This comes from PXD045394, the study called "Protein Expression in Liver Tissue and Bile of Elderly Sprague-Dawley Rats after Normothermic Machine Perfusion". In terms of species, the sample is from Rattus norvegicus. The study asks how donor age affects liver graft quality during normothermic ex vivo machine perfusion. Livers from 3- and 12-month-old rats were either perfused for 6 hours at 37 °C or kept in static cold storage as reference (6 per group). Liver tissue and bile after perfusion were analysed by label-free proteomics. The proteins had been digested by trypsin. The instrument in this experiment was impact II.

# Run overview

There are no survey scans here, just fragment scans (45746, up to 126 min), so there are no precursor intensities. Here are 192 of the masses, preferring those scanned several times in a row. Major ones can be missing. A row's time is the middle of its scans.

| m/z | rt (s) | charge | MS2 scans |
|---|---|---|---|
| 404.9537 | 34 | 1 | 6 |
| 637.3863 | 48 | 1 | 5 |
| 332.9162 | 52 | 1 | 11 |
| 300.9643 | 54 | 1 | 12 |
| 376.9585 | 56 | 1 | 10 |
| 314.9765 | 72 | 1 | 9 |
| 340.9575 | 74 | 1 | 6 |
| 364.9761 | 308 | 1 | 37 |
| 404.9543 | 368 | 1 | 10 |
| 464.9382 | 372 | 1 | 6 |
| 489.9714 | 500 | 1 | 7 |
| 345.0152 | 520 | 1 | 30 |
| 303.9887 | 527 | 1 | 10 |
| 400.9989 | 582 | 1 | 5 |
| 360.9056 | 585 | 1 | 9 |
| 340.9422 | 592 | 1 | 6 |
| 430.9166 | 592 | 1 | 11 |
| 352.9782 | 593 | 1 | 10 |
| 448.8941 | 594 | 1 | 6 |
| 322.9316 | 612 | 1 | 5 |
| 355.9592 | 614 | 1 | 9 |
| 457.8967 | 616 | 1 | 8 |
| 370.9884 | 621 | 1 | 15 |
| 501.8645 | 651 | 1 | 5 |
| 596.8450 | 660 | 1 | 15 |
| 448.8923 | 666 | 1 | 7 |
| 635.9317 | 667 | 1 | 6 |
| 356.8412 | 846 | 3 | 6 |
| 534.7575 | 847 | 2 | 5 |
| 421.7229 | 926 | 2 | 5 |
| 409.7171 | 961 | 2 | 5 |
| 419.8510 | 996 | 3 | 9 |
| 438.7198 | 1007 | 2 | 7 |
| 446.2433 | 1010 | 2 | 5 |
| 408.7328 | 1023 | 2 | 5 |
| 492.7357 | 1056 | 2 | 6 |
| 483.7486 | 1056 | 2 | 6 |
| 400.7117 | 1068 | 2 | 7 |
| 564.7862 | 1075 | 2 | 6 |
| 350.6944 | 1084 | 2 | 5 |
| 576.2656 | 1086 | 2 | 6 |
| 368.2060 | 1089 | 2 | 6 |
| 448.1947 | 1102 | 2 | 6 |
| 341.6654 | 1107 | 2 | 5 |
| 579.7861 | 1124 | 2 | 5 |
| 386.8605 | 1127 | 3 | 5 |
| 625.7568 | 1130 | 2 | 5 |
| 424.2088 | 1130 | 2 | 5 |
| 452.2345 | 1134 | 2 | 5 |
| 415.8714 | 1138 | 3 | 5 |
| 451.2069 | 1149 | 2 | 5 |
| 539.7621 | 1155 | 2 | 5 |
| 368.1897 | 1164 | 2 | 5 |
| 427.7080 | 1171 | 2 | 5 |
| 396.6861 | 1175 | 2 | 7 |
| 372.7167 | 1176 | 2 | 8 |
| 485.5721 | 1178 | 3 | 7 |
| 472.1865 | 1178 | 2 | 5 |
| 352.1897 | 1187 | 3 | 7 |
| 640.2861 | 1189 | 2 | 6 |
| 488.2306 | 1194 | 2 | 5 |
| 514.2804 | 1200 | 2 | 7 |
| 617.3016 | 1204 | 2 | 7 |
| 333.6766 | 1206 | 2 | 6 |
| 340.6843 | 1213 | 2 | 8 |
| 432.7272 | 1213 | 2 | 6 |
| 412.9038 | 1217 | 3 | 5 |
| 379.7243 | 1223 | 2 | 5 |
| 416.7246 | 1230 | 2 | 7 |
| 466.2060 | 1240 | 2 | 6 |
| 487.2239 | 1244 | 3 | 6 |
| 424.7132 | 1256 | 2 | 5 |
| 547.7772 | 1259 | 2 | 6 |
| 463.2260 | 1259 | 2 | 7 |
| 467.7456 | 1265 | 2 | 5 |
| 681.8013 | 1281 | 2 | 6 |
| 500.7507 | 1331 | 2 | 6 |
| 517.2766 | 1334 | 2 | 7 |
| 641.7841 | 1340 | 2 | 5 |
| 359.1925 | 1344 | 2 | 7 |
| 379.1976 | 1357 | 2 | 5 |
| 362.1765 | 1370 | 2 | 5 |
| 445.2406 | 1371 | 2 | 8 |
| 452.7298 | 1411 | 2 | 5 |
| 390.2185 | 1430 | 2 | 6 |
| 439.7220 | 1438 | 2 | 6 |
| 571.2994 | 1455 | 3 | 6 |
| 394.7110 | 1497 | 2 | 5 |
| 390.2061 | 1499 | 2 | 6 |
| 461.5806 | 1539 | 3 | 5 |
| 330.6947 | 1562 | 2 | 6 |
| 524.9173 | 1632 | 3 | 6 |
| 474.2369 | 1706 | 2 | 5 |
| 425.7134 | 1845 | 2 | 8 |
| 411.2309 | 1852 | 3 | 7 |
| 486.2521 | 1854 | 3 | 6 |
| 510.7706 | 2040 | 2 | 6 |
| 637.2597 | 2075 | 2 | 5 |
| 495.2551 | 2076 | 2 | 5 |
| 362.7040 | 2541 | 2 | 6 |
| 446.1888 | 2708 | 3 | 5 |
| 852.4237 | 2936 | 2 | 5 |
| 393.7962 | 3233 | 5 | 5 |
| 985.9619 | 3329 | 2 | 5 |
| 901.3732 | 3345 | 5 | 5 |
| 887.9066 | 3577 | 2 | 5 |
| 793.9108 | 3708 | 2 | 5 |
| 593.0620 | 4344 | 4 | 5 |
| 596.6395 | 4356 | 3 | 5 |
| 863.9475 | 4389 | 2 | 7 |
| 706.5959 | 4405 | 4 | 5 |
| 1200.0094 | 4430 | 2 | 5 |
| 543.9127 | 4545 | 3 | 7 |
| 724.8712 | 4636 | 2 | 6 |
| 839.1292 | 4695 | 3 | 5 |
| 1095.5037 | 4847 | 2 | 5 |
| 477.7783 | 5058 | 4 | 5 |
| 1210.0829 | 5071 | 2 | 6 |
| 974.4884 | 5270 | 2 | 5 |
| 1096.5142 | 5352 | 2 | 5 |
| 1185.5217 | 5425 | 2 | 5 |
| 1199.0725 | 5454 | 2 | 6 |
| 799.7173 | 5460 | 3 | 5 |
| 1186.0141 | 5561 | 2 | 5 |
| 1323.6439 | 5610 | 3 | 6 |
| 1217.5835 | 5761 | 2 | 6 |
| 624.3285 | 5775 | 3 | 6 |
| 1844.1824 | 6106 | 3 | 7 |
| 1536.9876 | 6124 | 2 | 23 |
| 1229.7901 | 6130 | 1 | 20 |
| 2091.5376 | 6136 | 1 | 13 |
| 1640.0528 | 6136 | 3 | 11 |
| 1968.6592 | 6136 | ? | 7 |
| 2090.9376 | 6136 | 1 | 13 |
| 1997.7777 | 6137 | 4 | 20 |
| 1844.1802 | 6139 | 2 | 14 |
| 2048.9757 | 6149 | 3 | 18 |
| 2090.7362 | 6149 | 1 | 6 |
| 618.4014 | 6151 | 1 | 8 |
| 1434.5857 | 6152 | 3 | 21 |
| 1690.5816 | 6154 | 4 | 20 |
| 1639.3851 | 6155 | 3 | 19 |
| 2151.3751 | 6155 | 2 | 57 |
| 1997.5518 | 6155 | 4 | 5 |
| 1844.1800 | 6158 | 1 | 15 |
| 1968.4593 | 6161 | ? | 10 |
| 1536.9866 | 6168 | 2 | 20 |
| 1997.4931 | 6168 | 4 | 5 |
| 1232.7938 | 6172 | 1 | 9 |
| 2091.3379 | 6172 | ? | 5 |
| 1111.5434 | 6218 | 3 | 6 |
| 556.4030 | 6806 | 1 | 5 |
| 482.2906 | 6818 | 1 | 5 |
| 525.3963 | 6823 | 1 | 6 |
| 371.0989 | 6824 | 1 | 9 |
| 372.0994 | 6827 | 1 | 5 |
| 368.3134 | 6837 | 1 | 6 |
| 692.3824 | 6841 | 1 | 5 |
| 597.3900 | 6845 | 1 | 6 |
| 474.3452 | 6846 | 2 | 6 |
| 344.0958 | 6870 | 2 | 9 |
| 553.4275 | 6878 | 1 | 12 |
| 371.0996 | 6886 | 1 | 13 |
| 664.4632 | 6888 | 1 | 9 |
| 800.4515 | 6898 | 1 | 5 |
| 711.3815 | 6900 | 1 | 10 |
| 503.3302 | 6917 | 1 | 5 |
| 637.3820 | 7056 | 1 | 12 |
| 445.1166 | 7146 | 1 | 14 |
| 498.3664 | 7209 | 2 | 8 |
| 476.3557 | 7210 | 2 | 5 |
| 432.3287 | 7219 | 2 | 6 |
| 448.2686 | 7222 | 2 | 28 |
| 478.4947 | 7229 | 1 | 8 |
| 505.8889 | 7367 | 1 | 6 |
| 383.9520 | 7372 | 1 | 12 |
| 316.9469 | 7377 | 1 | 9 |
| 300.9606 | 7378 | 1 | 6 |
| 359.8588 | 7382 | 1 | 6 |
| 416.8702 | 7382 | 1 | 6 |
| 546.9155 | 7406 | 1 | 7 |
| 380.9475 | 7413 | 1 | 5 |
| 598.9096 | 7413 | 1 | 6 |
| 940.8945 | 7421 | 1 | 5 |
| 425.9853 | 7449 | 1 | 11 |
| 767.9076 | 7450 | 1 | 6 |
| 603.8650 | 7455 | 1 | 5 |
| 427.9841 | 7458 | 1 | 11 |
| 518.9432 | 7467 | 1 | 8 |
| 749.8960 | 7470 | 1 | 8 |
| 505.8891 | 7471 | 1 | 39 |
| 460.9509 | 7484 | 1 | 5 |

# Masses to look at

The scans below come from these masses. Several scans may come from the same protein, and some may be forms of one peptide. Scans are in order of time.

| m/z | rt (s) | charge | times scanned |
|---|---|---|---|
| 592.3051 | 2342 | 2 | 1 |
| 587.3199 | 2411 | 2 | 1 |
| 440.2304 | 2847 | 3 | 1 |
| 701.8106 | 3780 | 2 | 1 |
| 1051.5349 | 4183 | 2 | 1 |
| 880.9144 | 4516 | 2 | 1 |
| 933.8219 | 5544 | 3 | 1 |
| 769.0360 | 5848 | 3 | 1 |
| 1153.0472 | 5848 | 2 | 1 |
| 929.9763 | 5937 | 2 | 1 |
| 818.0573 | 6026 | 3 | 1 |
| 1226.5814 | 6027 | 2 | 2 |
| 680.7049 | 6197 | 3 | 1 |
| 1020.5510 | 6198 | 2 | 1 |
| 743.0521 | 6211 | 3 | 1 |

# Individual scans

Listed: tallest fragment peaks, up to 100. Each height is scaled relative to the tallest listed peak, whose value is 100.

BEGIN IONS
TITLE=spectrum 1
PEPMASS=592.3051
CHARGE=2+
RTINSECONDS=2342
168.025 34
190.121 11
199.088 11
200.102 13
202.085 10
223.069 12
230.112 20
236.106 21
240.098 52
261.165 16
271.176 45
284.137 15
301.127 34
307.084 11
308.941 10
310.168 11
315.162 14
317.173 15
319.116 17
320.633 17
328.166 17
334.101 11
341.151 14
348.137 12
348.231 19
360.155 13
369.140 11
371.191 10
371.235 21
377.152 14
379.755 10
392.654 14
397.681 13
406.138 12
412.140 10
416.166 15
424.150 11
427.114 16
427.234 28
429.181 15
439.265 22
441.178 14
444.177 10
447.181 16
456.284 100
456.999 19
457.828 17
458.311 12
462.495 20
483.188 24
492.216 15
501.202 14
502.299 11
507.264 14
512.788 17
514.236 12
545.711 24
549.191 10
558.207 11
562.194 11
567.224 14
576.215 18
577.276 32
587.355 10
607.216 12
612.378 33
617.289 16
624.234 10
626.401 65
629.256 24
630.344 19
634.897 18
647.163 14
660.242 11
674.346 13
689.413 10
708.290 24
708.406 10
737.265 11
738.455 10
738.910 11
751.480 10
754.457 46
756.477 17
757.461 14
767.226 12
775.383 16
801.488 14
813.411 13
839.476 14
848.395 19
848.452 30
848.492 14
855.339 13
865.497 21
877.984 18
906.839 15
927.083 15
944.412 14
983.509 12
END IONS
Peak labels: 456.284 y4, 626.401 y6, 754.457 y7, 558.207 b5, 629.256 b6, 271.176 y2-NH3, 439.265 y4-NH3, 865.497 y8-NH3, 412.140 b4-H2O
Call: N[Deamidated]GEQQAVPALR
Assignment confidence: 55%

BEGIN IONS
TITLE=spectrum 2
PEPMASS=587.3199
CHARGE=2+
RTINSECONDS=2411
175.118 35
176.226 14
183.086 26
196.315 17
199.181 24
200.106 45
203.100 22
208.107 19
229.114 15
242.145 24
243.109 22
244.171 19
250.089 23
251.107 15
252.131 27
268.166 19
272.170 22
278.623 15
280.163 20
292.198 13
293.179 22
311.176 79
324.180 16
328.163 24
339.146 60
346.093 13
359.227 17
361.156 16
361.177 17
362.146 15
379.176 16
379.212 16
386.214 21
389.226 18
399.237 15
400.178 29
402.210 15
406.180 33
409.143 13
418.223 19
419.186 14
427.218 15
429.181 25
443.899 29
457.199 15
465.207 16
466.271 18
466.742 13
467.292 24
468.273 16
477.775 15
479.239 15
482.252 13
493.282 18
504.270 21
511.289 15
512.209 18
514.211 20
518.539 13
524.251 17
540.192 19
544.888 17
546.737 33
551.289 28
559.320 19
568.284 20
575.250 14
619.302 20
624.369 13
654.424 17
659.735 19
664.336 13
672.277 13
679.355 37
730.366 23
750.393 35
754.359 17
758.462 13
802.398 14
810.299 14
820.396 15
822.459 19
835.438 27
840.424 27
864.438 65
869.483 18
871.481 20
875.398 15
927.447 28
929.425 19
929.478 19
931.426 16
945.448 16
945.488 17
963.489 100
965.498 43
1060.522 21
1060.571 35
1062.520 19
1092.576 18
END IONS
Peak labels: 175.118 y1, 551.289 y4, 679.355 y5, 750.393 y6, 864.438 y7, 963.489 y8, 482.252 y8++, 1060.571 y9, 292.198 b3-H2O
Call: LPVNAQNYVR
Assignment confidence: 99%

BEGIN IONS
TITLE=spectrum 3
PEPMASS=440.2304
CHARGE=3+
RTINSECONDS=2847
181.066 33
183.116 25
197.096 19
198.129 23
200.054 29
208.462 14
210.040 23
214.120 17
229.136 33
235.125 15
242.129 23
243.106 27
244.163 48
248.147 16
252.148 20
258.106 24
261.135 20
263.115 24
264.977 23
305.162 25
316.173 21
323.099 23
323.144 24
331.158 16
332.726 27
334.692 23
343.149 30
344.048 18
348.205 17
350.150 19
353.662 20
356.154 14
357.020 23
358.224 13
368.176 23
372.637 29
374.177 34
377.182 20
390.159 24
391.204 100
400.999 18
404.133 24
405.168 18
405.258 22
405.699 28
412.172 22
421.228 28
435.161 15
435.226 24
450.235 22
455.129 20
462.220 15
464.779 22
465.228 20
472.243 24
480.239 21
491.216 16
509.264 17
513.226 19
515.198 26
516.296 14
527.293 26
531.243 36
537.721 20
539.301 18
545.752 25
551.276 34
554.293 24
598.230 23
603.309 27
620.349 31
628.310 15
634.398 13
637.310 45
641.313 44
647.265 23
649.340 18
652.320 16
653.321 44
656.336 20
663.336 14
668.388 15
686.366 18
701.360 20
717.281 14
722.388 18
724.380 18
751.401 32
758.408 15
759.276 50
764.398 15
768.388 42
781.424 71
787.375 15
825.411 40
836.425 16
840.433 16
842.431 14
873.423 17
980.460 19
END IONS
Peak labels: 183.116 y3++, 480.239 y4, 551.276 y5, 652.320 y6, 603.309 y11++, 348.205 b3, 649.340 b6-H2O
Call: IPHFTATADAFK
Assignment confidence: 45%

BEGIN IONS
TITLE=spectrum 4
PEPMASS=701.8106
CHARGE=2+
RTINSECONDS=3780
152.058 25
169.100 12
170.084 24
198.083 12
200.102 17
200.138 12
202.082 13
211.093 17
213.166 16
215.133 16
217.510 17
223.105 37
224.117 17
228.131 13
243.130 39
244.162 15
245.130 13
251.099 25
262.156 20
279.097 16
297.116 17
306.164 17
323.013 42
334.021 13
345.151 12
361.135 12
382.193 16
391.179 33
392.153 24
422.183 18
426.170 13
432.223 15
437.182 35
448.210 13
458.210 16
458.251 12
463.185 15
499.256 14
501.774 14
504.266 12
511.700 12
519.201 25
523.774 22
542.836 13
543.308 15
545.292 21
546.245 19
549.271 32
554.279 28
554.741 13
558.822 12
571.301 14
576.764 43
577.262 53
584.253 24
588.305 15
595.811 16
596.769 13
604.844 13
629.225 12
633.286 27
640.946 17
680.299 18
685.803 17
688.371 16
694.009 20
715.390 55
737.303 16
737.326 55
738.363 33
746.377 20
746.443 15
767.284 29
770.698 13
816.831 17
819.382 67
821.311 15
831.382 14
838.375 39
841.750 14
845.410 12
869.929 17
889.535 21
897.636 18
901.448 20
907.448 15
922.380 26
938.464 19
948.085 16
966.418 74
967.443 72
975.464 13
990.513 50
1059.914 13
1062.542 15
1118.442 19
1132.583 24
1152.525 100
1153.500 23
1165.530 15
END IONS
Peak labels: 391.179 y3, 504.266 y4, 819.382 y7, 1152.525 y9, 576.764 y9++, 251.099 b2, 437.182 b3, 584.253 b4, 223.105 a2, 577.262 y9++ M+1
Call: SYWFGEEIDEK
Assignment confidence: 98%

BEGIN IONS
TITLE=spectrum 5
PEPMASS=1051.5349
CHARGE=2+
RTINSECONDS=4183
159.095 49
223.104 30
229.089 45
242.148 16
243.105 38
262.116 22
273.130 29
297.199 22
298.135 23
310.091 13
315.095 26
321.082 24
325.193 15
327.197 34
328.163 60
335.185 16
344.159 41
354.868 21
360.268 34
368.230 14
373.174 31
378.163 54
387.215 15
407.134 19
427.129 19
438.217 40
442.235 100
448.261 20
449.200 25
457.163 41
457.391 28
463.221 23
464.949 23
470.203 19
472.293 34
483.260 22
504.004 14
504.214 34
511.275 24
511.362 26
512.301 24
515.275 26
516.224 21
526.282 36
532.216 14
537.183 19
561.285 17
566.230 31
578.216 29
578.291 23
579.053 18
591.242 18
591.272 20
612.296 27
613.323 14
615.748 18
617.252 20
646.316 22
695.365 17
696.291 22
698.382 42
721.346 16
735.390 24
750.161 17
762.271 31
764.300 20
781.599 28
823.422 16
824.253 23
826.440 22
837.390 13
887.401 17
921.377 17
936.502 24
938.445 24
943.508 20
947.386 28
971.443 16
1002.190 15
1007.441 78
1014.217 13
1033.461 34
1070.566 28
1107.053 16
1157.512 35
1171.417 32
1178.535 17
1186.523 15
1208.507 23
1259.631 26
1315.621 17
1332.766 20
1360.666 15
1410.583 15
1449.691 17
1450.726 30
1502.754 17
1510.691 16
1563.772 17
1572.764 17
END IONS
Peak labels: 613.323 y5, 1070.566 y10, 1449.691 y13, 229.089 b2, 328.163 b3, 483.260 y9-H2O++
Call: NNVLVLYSESEVAAESHLK
Assignment confidence: 90%

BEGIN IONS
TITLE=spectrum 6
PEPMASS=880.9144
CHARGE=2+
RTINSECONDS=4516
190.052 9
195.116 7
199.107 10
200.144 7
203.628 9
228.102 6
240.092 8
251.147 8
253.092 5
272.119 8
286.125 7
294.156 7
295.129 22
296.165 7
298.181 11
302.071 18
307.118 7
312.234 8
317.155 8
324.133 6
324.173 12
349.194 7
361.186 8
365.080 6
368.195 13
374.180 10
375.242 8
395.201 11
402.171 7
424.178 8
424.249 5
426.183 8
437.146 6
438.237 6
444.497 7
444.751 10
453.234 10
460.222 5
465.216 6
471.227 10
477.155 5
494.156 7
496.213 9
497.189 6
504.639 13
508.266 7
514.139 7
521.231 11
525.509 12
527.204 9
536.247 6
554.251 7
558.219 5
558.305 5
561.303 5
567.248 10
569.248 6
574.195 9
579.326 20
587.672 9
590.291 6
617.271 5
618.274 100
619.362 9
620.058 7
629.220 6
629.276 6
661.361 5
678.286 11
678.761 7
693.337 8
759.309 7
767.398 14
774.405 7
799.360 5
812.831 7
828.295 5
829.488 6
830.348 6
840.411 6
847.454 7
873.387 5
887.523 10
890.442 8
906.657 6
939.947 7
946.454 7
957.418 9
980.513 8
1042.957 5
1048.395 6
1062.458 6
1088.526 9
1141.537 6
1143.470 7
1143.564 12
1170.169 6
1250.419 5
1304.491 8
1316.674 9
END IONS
Peak labels: 295.129 y2, 424.178 y3, 521.231 y4, 618.274 y5, 395.201 b4, 579.326 b6, 767.398 b8, 980.513 b10, 1143.564 b11, 471.227 internal-PPEF
Call: GHTVLAGMNVYPPEFE
Assignment confidence: 99%

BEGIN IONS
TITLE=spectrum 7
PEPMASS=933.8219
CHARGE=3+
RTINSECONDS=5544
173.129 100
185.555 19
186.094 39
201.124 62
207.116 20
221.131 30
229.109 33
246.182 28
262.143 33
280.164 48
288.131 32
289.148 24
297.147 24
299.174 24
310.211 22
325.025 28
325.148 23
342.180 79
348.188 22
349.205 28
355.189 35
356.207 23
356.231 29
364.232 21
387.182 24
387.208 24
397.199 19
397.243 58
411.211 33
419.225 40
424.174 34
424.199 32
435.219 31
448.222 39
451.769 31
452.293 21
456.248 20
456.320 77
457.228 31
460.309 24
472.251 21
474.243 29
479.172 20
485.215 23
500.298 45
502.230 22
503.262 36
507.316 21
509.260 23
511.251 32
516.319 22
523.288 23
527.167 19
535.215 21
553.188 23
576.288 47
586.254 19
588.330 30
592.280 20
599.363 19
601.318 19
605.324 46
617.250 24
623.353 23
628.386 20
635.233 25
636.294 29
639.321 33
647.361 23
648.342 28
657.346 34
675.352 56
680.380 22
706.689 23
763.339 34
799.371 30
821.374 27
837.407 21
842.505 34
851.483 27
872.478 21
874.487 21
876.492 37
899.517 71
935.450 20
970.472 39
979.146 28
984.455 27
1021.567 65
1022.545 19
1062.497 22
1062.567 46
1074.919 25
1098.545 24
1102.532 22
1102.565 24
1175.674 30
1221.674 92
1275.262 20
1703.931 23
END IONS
Peak labels: 246.182 y2, 456.320 y4, 842.505 y7, 899.517 y8, 1062.567 y9, 1175.674 y10, 588.330 y10++, 851.483 y16++, 342.180 b3, 675.352 b6, 1098.545 b9, 523.288 y9-NH3++, 411.211 b4-H2O, 657.346 b6-H2O, 647.361 a6
Call: MPLSVFPYYPSLGTALYGEEKPLVK
Assignment confidence: 90%

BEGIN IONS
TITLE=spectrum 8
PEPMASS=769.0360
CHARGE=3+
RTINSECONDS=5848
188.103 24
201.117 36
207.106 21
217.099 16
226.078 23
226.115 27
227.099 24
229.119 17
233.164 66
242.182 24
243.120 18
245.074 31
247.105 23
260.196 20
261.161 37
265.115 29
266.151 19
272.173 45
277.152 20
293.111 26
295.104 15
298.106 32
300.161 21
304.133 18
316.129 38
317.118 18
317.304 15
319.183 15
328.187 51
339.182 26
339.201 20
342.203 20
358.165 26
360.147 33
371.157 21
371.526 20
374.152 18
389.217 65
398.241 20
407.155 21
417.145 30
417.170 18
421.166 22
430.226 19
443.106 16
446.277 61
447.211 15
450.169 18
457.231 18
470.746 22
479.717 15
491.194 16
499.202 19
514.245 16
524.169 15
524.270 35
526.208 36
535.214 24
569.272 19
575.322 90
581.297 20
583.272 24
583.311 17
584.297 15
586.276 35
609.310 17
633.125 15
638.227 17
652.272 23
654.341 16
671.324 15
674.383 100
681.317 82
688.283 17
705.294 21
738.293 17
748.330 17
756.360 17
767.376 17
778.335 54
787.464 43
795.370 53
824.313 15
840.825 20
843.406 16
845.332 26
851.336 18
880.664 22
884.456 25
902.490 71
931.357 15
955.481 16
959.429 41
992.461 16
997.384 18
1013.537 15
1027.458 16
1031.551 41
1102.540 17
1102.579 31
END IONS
Peak labels: 260.196 y2, 446.277 y3, 575.322 y4, 674.383 y5, 787.464 y6, 902.490 y7, 1031.551 y8, 1102.579 y9, 261.161 b2, 389.217 b3, 681.317 b5, 795.370 b6, 1013.537 y8-H2O, 778.335 b6-NH3, 233.164 a2, 767.376 a6, 328.187 internal-DIV, 342.203 internal-IVE, 407.155 internal-YEN, 457.231 internal-EDIV, 535.214 internal-QYEN
Call: LFQYENYGSTAEDIVEWLK
Assignment confidence: 99%

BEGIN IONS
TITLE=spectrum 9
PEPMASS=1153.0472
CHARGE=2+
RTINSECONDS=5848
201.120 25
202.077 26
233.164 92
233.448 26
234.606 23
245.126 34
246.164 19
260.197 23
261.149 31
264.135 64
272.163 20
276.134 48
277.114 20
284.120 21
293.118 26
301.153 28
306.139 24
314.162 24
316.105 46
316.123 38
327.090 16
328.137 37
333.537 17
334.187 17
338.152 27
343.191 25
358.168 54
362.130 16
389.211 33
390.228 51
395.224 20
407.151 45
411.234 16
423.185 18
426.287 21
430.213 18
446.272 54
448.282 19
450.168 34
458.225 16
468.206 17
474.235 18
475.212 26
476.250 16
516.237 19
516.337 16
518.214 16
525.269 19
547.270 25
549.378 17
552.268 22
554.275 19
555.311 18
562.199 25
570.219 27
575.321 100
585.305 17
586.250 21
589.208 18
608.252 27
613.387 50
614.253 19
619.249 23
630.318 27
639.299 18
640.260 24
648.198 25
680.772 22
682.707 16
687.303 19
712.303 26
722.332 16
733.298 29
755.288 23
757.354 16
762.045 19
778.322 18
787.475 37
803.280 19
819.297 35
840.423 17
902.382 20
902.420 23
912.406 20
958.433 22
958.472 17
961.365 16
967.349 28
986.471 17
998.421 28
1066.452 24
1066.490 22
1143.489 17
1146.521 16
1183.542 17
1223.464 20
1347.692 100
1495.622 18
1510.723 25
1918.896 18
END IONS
Same neutral mass as scan 8, at another charge and at about the same time. Shared peaks include that scan's y2, y3, y4 and y6.
Peak labels: 260.197 y2, 446.272 y3, 575.321 y4, 787.475 y6, 1347.692 y12, 1510.723 y13, 958.433 b7, 998.421 b8-NH3, 233.164 a2
Call: LFQYENYGSTAEDIVEWLK
Assignment confidence: 50%

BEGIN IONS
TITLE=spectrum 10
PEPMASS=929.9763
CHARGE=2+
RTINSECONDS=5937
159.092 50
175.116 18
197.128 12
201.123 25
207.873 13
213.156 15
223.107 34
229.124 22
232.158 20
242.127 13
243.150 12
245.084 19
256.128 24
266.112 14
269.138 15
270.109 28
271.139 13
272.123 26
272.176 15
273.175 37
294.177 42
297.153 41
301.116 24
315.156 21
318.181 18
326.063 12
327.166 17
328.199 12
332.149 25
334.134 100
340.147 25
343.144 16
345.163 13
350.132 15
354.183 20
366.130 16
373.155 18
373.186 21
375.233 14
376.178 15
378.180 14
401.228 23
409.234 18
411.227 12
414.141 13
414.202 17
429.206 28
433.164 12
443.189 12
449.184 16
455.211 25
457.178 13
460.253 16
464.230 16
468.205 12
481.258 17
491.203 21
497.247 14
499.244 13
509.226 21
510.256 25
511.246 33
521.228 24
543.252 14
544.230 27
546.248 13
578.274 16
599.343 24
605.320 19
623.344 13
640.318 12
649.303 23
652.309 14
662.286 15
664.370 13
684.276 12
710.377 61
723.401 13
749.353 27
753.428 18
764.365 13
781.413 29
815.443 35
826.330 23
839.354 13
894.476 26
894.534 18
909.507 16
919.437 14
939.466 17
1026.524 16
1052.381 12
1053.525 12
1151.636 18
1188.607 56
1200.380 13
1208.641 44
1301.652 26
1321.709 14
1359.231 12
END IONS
Peak labels: 294.177 y2, 510.256 y4, 623.344 y5, 710.377 y6, 781.413 y7, 894.476 y8, 1151.636 y11, 1208.641 y12, 605.320 y5-H2O, 334.134 b3-H2O, 223.107 a2, 159.092 W immonium
Call: YSTWIGGSILASLDTFK
Assignment confidence: 99%

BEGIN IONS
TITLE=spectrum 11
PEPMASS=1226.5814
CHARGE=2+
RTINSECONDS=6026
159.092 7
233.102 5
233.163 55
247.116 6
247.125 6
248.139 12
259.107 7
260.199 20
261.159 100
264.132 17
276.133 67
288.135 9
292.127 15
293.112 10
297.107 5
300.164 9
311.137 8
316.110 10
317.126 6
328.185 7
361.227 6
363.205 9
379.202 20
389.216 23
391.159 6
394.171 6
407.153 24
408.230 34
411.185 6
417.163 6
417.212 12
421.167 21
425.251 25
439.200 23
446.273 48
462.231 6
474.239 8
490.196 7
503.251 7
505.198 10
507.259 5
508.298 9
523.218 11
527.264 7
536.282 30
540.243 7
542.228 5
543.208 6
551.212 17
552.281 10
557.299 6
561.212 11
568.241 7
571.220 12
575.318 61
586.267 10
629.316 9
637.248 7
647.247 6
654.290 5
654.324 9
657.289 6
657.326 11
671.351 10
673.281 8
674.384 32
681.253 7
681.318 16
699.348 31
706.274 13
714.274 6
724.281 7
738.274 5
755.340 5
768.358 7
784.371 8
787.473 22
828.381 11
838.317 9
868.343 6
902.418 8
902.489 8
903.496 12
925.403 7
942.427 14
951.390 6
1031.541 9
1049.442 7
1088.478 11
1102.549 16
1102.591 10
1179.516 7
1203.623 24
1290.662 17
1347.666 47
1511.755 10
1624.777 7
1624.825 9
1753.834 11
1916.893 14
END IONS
Relative to scan 8, the neutral mass is about 147.06 Da heavier. Shared peaks include that scan's y2, y3, y4, y5, y6, y7, y8 and y9. Moved by the same mass: that scan's b2 to 408.230 (b3 here), b3 to 536.282 (b4 here), b5 to 828.381 (b6 here), b6 to 942.427 (b7 here).
Peak labels: 260.199 y2, 446.273 y3, 575.318 y4, 674.384 y5, 787.473 y6, 902.489 y7, 1031.541 y8, 1102.591 y9, 1203.623 y10, 1290.662 y11, 1347.666 y12, 1624.777 y14, 1753.834 y15, 1916.893 y16, 261.159 b2, 408.230 b3, 536.282 b4, 699.348 b5, 828.381 b6, 942.427 b7, 557.299 y4-H2O, 925.403 b7-NH3, 1088.478 b8-NH3, 233.163 a2, 671.351 a5, 248.139 internal-FQ-CO, 264.132 internal-QY-CO, 276.133 internal-FQ, 292.127 internal-QY, 293.112 internal-YE, 328.185 internal-DIV, 389.216 internal-LFQ, 407.153 internal-YEN, 417.163 internal-TAED, 439.200 internal-FQY, 552.281 internal-LFQY, 568.241 internal-FQYE, 159.092 W immonium
Call: FLFQYENYGSTAEDIVEWLK
Assignment confidence: 99%

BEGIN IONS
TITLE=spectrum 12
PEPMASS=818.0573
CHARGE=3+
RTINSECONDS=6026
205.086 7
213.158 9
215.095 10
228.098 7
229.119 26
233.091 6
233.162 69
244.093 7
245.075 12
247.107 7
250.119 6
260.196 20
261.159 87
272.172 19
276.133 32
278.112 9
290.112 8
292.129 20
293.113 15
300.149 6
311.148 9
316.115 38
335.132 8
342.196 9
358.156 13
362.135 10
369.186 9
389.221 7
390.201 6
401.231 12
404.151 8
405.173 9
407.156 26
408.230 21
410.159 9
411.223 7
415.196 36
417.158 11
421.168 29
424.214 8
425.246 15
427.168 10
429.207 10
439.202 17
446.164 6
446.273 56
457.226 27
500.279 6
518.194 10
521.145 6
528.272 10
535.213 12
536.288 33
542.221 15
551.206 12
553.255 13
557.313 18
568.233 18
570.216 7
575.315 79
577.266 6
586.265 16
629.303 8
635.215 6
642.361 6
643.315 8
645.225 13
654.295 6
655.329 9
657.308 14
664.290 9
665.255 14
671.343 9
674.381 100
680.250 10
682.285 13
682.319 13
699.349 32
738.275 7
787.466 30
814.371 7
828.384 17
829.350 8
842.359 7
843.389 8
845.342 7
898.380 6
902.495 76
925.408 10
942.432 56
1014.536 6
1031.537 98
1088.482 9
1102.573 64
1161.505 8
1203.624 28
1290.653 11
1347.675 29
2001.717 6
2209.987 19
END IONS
Same neutral mass as scan 11, at another charge and at about the same time. Recurring here: scan 11's y5, y6, y7, y8, y9, y10, y11 and y12.
Peak labels: 260.196 y2, 446.273 y3, 575.315 y4, 674.381 y5, 787.466 y6, 902.495 y7, 1031.537 y8, 1102.573 y9, 1203.624 y10, 1290.653 y11, 1347.675 y12, 261.159 b2, 408.230 b3, 536.288 b4, 699.349 b5, 828.384 b6, 942.432 b7, 682.319 b5-NH3, 925.408 b7-NH3, 233.162 a2, 213.158 internal-IV, 229.119 internal-DI, 244.093 internal-EN, 245.075 internal-ED, 250.119 internal-NY-CO, 276.133 internal-FQ, 278.112 internal-NY, 292.129 internal-QY, 293.113 internal-YE, 316.115 internal-AED, 335.132 internal-NYG, 407.156 internal-YEN, 415.196 internal-VEW, 417.158 internal-TAED, 421.168 internal-QYE, 457.226 internal-EDIV, 535.213 internal-QYEN, 570.216 internal-YENY
Call: FLFQYENYGSTAEDIVEWLK
Assignment confidence: 99%

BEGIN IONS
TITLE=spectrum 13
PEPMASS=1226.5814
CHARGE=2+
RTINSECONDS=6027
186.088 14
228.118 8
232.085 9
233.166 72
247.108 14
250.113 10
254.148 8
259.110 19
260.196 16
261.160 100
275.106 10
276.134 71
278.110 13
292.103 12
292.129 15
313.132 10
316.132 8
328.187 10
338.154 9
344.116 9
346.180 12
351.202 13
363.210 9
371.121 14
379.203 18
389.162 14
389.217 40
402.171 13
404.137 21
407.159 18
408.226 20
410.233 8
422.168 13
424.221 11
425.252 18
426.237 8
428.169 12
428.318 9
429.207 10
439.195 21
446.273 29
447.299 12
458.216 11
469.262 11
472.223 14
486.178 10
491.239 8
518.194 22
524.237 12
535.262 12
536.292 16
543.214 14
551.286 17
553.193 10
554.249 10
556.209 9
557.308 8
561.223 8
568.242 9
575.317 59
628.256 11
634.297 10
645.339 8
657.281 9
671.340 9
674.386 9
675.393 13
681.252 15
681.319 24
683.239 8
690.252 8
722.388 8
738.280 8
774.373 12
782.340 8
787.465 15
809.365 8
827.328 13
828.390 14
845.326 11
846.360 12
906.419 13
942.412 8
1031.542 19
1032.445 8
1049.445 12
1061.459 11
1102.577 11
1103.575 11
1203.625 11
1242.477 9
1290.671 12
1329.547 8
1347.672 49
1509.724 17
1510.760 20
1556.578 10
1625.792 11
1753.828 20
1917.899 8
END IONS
The same precursor as scan 11 and at about the same time. Recurring here: scan 11's y5, y6, y8, y9, y10, y11, y12 and y15.
Peak labels: 260.196 y2, 446.273 y3, 575.317 y4, 674.386 y5, 787.465 y6, 1031.542 y8, 1102.577 y9, 1203.625 y10, 1290.671 y11, 1347.672 y12, 1510.760 y13, 1753.828 y15, 261.160 b2, 408.226 b3, 536.292 b4, 828.390 b6, 557.308 y4-H2O, 233.166 a2, 328.187 internal-DIV, 389.217 internal-LFQ, 422.168 internal-NYGS, 439.195 internal-FQY, 568.242 internal-FQYE, 1103.575 y9 M+1
Call: FLFQYENYGSTAEDIVEWLK
Assignment confidence: 99%

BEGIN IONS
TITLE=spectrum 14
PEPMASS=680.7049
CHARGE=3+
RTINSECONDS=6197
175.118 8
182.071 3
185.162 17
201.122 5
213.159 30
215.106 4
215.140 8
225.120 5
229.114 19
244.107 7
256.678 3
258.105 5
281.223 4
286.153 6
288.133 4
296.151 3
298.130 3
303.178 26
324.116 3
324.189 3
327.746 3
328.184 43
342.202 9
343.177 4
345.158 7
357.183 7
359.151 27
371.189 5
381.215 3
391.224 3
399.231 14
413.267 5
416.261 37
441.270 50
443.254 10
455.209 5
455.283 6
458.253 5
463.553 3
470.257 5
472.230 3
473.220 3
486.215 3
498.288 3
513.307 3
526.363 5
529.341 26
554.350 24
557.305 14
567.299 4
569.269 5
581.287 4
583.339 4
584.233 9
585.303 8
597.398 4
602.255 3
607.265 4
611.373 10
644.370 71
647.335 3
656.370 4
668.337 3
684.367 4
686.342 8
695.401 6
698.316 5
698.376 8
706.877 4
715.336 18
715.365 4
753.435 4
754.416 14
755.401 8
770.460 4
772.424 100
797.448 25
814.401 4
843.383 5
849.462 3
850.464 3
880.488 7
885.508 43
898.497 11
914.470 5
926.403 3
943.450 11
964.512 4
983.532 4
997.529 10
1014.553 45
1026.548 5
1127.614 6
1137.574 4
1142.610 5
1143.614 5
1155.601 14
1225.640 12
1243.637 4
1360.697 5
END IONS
Peak labels: 175.118 y1, 303.178 y2, 416.261 y3, 529.341 y4, 644.370 y5, 772.424 y6, 885.508 y7, 443.254 y7++, 1014.553 y8, 1142.610 y9, 1243.637 y10, 715.365 y11++, 914.470 y15++, 213.159 b2, 328.184 b3, 441.270 b4, 554.350 b5, 611.373 b6, 797.448 b7, 898.497 b8, 1026.548 b9, 1155.601 b10, 286.153 y2-NH3, 399.231 y3-NH3, 754.416 y6-H2O, 755.401 y6-NH3, 997.529 y8-NH3, 1225.640 y10-H2O, 880.488 b8-H2O, 1137.574 b10-H2O, 185.162 a2, 244.107 internal-GW, 258.105 internal-QE, 288.133 internal-WT, 342.202 internal-DLL, 359.151 internal-TQE, 371.189 internal-QEL, 470.257 internal-LQDL, 486.215 internal-ELQD, 1143.614 y9 M+1
Call: LVDLLGWTQELQDLIQR
Assignment confidence: 99%

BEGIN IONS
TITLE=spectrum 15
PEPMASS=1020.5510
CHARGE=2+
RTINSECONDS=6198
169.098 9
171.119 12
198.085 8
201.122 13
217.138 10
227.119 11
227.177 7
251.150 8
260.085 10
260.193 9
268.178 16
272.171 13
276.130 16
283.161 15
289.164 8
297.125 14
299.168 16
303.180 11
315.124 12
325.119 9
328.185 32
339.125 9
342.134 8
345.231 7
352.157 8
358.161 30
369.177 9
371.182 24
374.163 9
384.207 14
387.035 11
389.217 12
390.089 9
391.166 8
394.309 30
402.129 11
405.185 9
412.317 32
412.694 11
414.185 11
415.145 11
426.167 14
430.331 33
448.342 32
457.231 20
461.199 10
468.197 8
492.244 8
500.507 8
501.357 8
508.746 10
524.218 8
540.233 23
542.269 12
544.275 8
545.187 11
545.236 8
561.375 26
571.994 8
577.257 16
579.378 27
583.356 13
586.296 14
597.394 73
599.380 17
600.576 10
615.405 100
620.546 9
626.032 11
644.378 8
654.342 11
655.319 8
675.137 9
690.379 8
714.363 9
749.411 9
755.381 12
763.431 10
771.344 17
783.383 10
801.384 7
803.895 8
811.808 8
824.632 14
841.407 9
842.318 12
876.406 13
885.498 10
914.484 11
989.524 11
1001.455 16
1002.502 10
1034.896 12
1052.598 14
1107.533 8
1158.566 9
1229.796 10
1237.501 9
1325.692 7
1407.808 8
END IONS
Same neutral mass as scan 14, at another charge and at about the same time. The peaks in common include that scan's b3, y2, y5, y7 and y15++.
Peak labels: 303.180 y2, 644.378 y5, 885.498 y7, 914.484 y15++, 328.185 b3
Call: LVDLLGWTQELQDLIQR
Assignment confidence: 90%

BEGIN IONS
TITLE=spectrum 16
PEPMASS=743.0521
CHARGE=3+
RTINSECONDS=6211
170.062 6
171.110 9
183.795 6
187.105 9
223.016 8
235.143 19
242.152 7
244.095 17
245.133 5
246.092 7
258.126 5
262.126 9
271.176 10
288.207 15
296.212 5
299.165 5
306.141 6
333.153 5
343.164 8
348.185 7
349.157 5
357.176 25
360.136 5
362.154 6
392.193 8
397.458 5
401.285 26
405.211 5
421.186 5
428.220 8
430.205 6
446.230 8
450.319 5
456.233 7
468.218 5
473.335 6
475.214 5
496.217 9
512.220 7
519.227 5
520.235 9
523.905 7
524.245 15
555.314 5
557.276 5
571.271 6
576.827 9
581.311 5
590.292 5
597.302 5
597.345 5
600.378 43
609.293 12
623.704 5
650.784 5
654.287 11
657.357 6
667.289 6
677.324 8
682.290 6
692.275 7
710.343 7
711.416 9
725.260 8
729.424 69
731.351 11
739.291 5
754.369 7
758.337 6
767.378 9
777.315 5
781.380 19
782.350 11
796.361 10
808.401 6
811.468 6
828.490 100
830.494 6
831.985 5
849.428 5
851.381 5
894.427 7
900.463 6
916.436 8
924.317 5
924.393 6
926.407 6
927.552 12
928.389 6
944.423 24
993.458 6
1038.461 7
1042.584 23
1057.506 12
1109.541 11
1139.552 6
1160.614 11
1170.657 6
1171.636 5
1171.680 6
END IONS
Peak labels: 288.207 y2, 401.285 y3, 600.378 y5, 729.424 y6, 828.490 y7, 927.552 y8, 1042.584 y9, 1170.657 y10, 944.423 b8, 1057.506 b9, 271.176 y2-NH3, 711.416 y6-H2O, 811.468 y7-NH3, 576.827 y10-H2O++, 245.133 b2-H2O, 926.407 b8-H2O, 235.143 a2, 916.436 a8, 333.153 internal-GGFA, 357.176 internal-LQD, 405.211 internal-YLQ, 520.235 internal-YLQD
Call: YVWGGFAYLQDVVEQAIIR
Assignment confidence: 99%

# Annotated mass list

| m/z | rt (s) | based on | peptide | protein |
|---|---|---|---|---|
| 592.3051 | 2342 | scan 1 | N[Deamidated]GEQQAVPALR (uncertain) | Pdia5, if the peptide is right |
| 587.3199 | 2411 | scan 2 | LPVNAQNYVR | Adss2 |
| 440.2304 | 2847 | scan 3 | IPHFTATADAFK (only a guess) | Pdia5, if the peptide is right |
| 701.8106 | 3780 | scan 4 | SYWFGEEIDEK | Abca1 |
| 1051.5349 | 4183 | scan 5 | NNVLVLYSESEVAAESHLK | Pdia5 |
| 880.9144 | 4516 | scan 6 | GHTVLAGMNVYPPEFE | Pdia5 |
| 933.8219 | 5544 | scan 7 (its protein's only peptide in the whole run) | MPLSVFPYYPSLGTALYGEEKPLVK | Parp14 (rests on one peptide) |
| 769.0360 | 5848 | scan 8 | LFQYENYGSTAEDIVEWLK | Pdia5 |
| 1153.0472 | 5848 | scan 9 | LFQYENYGSTAEDIVEWLK (uncertain) | Pdia5, if the peptide is right |
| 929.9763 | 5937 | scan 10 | YSTWIGGSILASLDTFK | Actr1a |
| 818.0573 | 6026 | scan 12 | FLFQYENYGSTAEDIVEWLK | Pdia5 |
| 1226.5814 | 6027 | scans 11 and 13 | FLFQYENYGSTAEDIVEWLK | Pdia5 |
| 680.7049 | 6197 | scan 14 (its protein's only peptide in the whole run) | LVDLLGWTQELQDLIQR | Sirt3 (rests on one peptide) |
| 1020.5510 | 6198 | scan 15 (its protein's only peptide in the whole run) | LVDLLGWTQELQDLIQR | Sirt3 (rests on one peptide) |
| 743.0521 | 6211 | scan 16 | YVWGGFAYLQDVVEQAIIR | Abca1 |

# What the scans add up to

- Scans 4 and 16: 2 peptides of P-type phospholipid transporter (Abca1, A0A8I5ZLK5). These scans cover residues 588-606 and 863-873 of its 2263 residues.
- Scans 5, 6, 8, 11, 12 and 13: 4 peptides of Protein disulfide-isomerase A5 (Pdia5, Q5I0H9). These scans cover residues 45-63, 199-214 and 236-255 of its 517 residues. Scans 1, 3 and 9 may belong here too.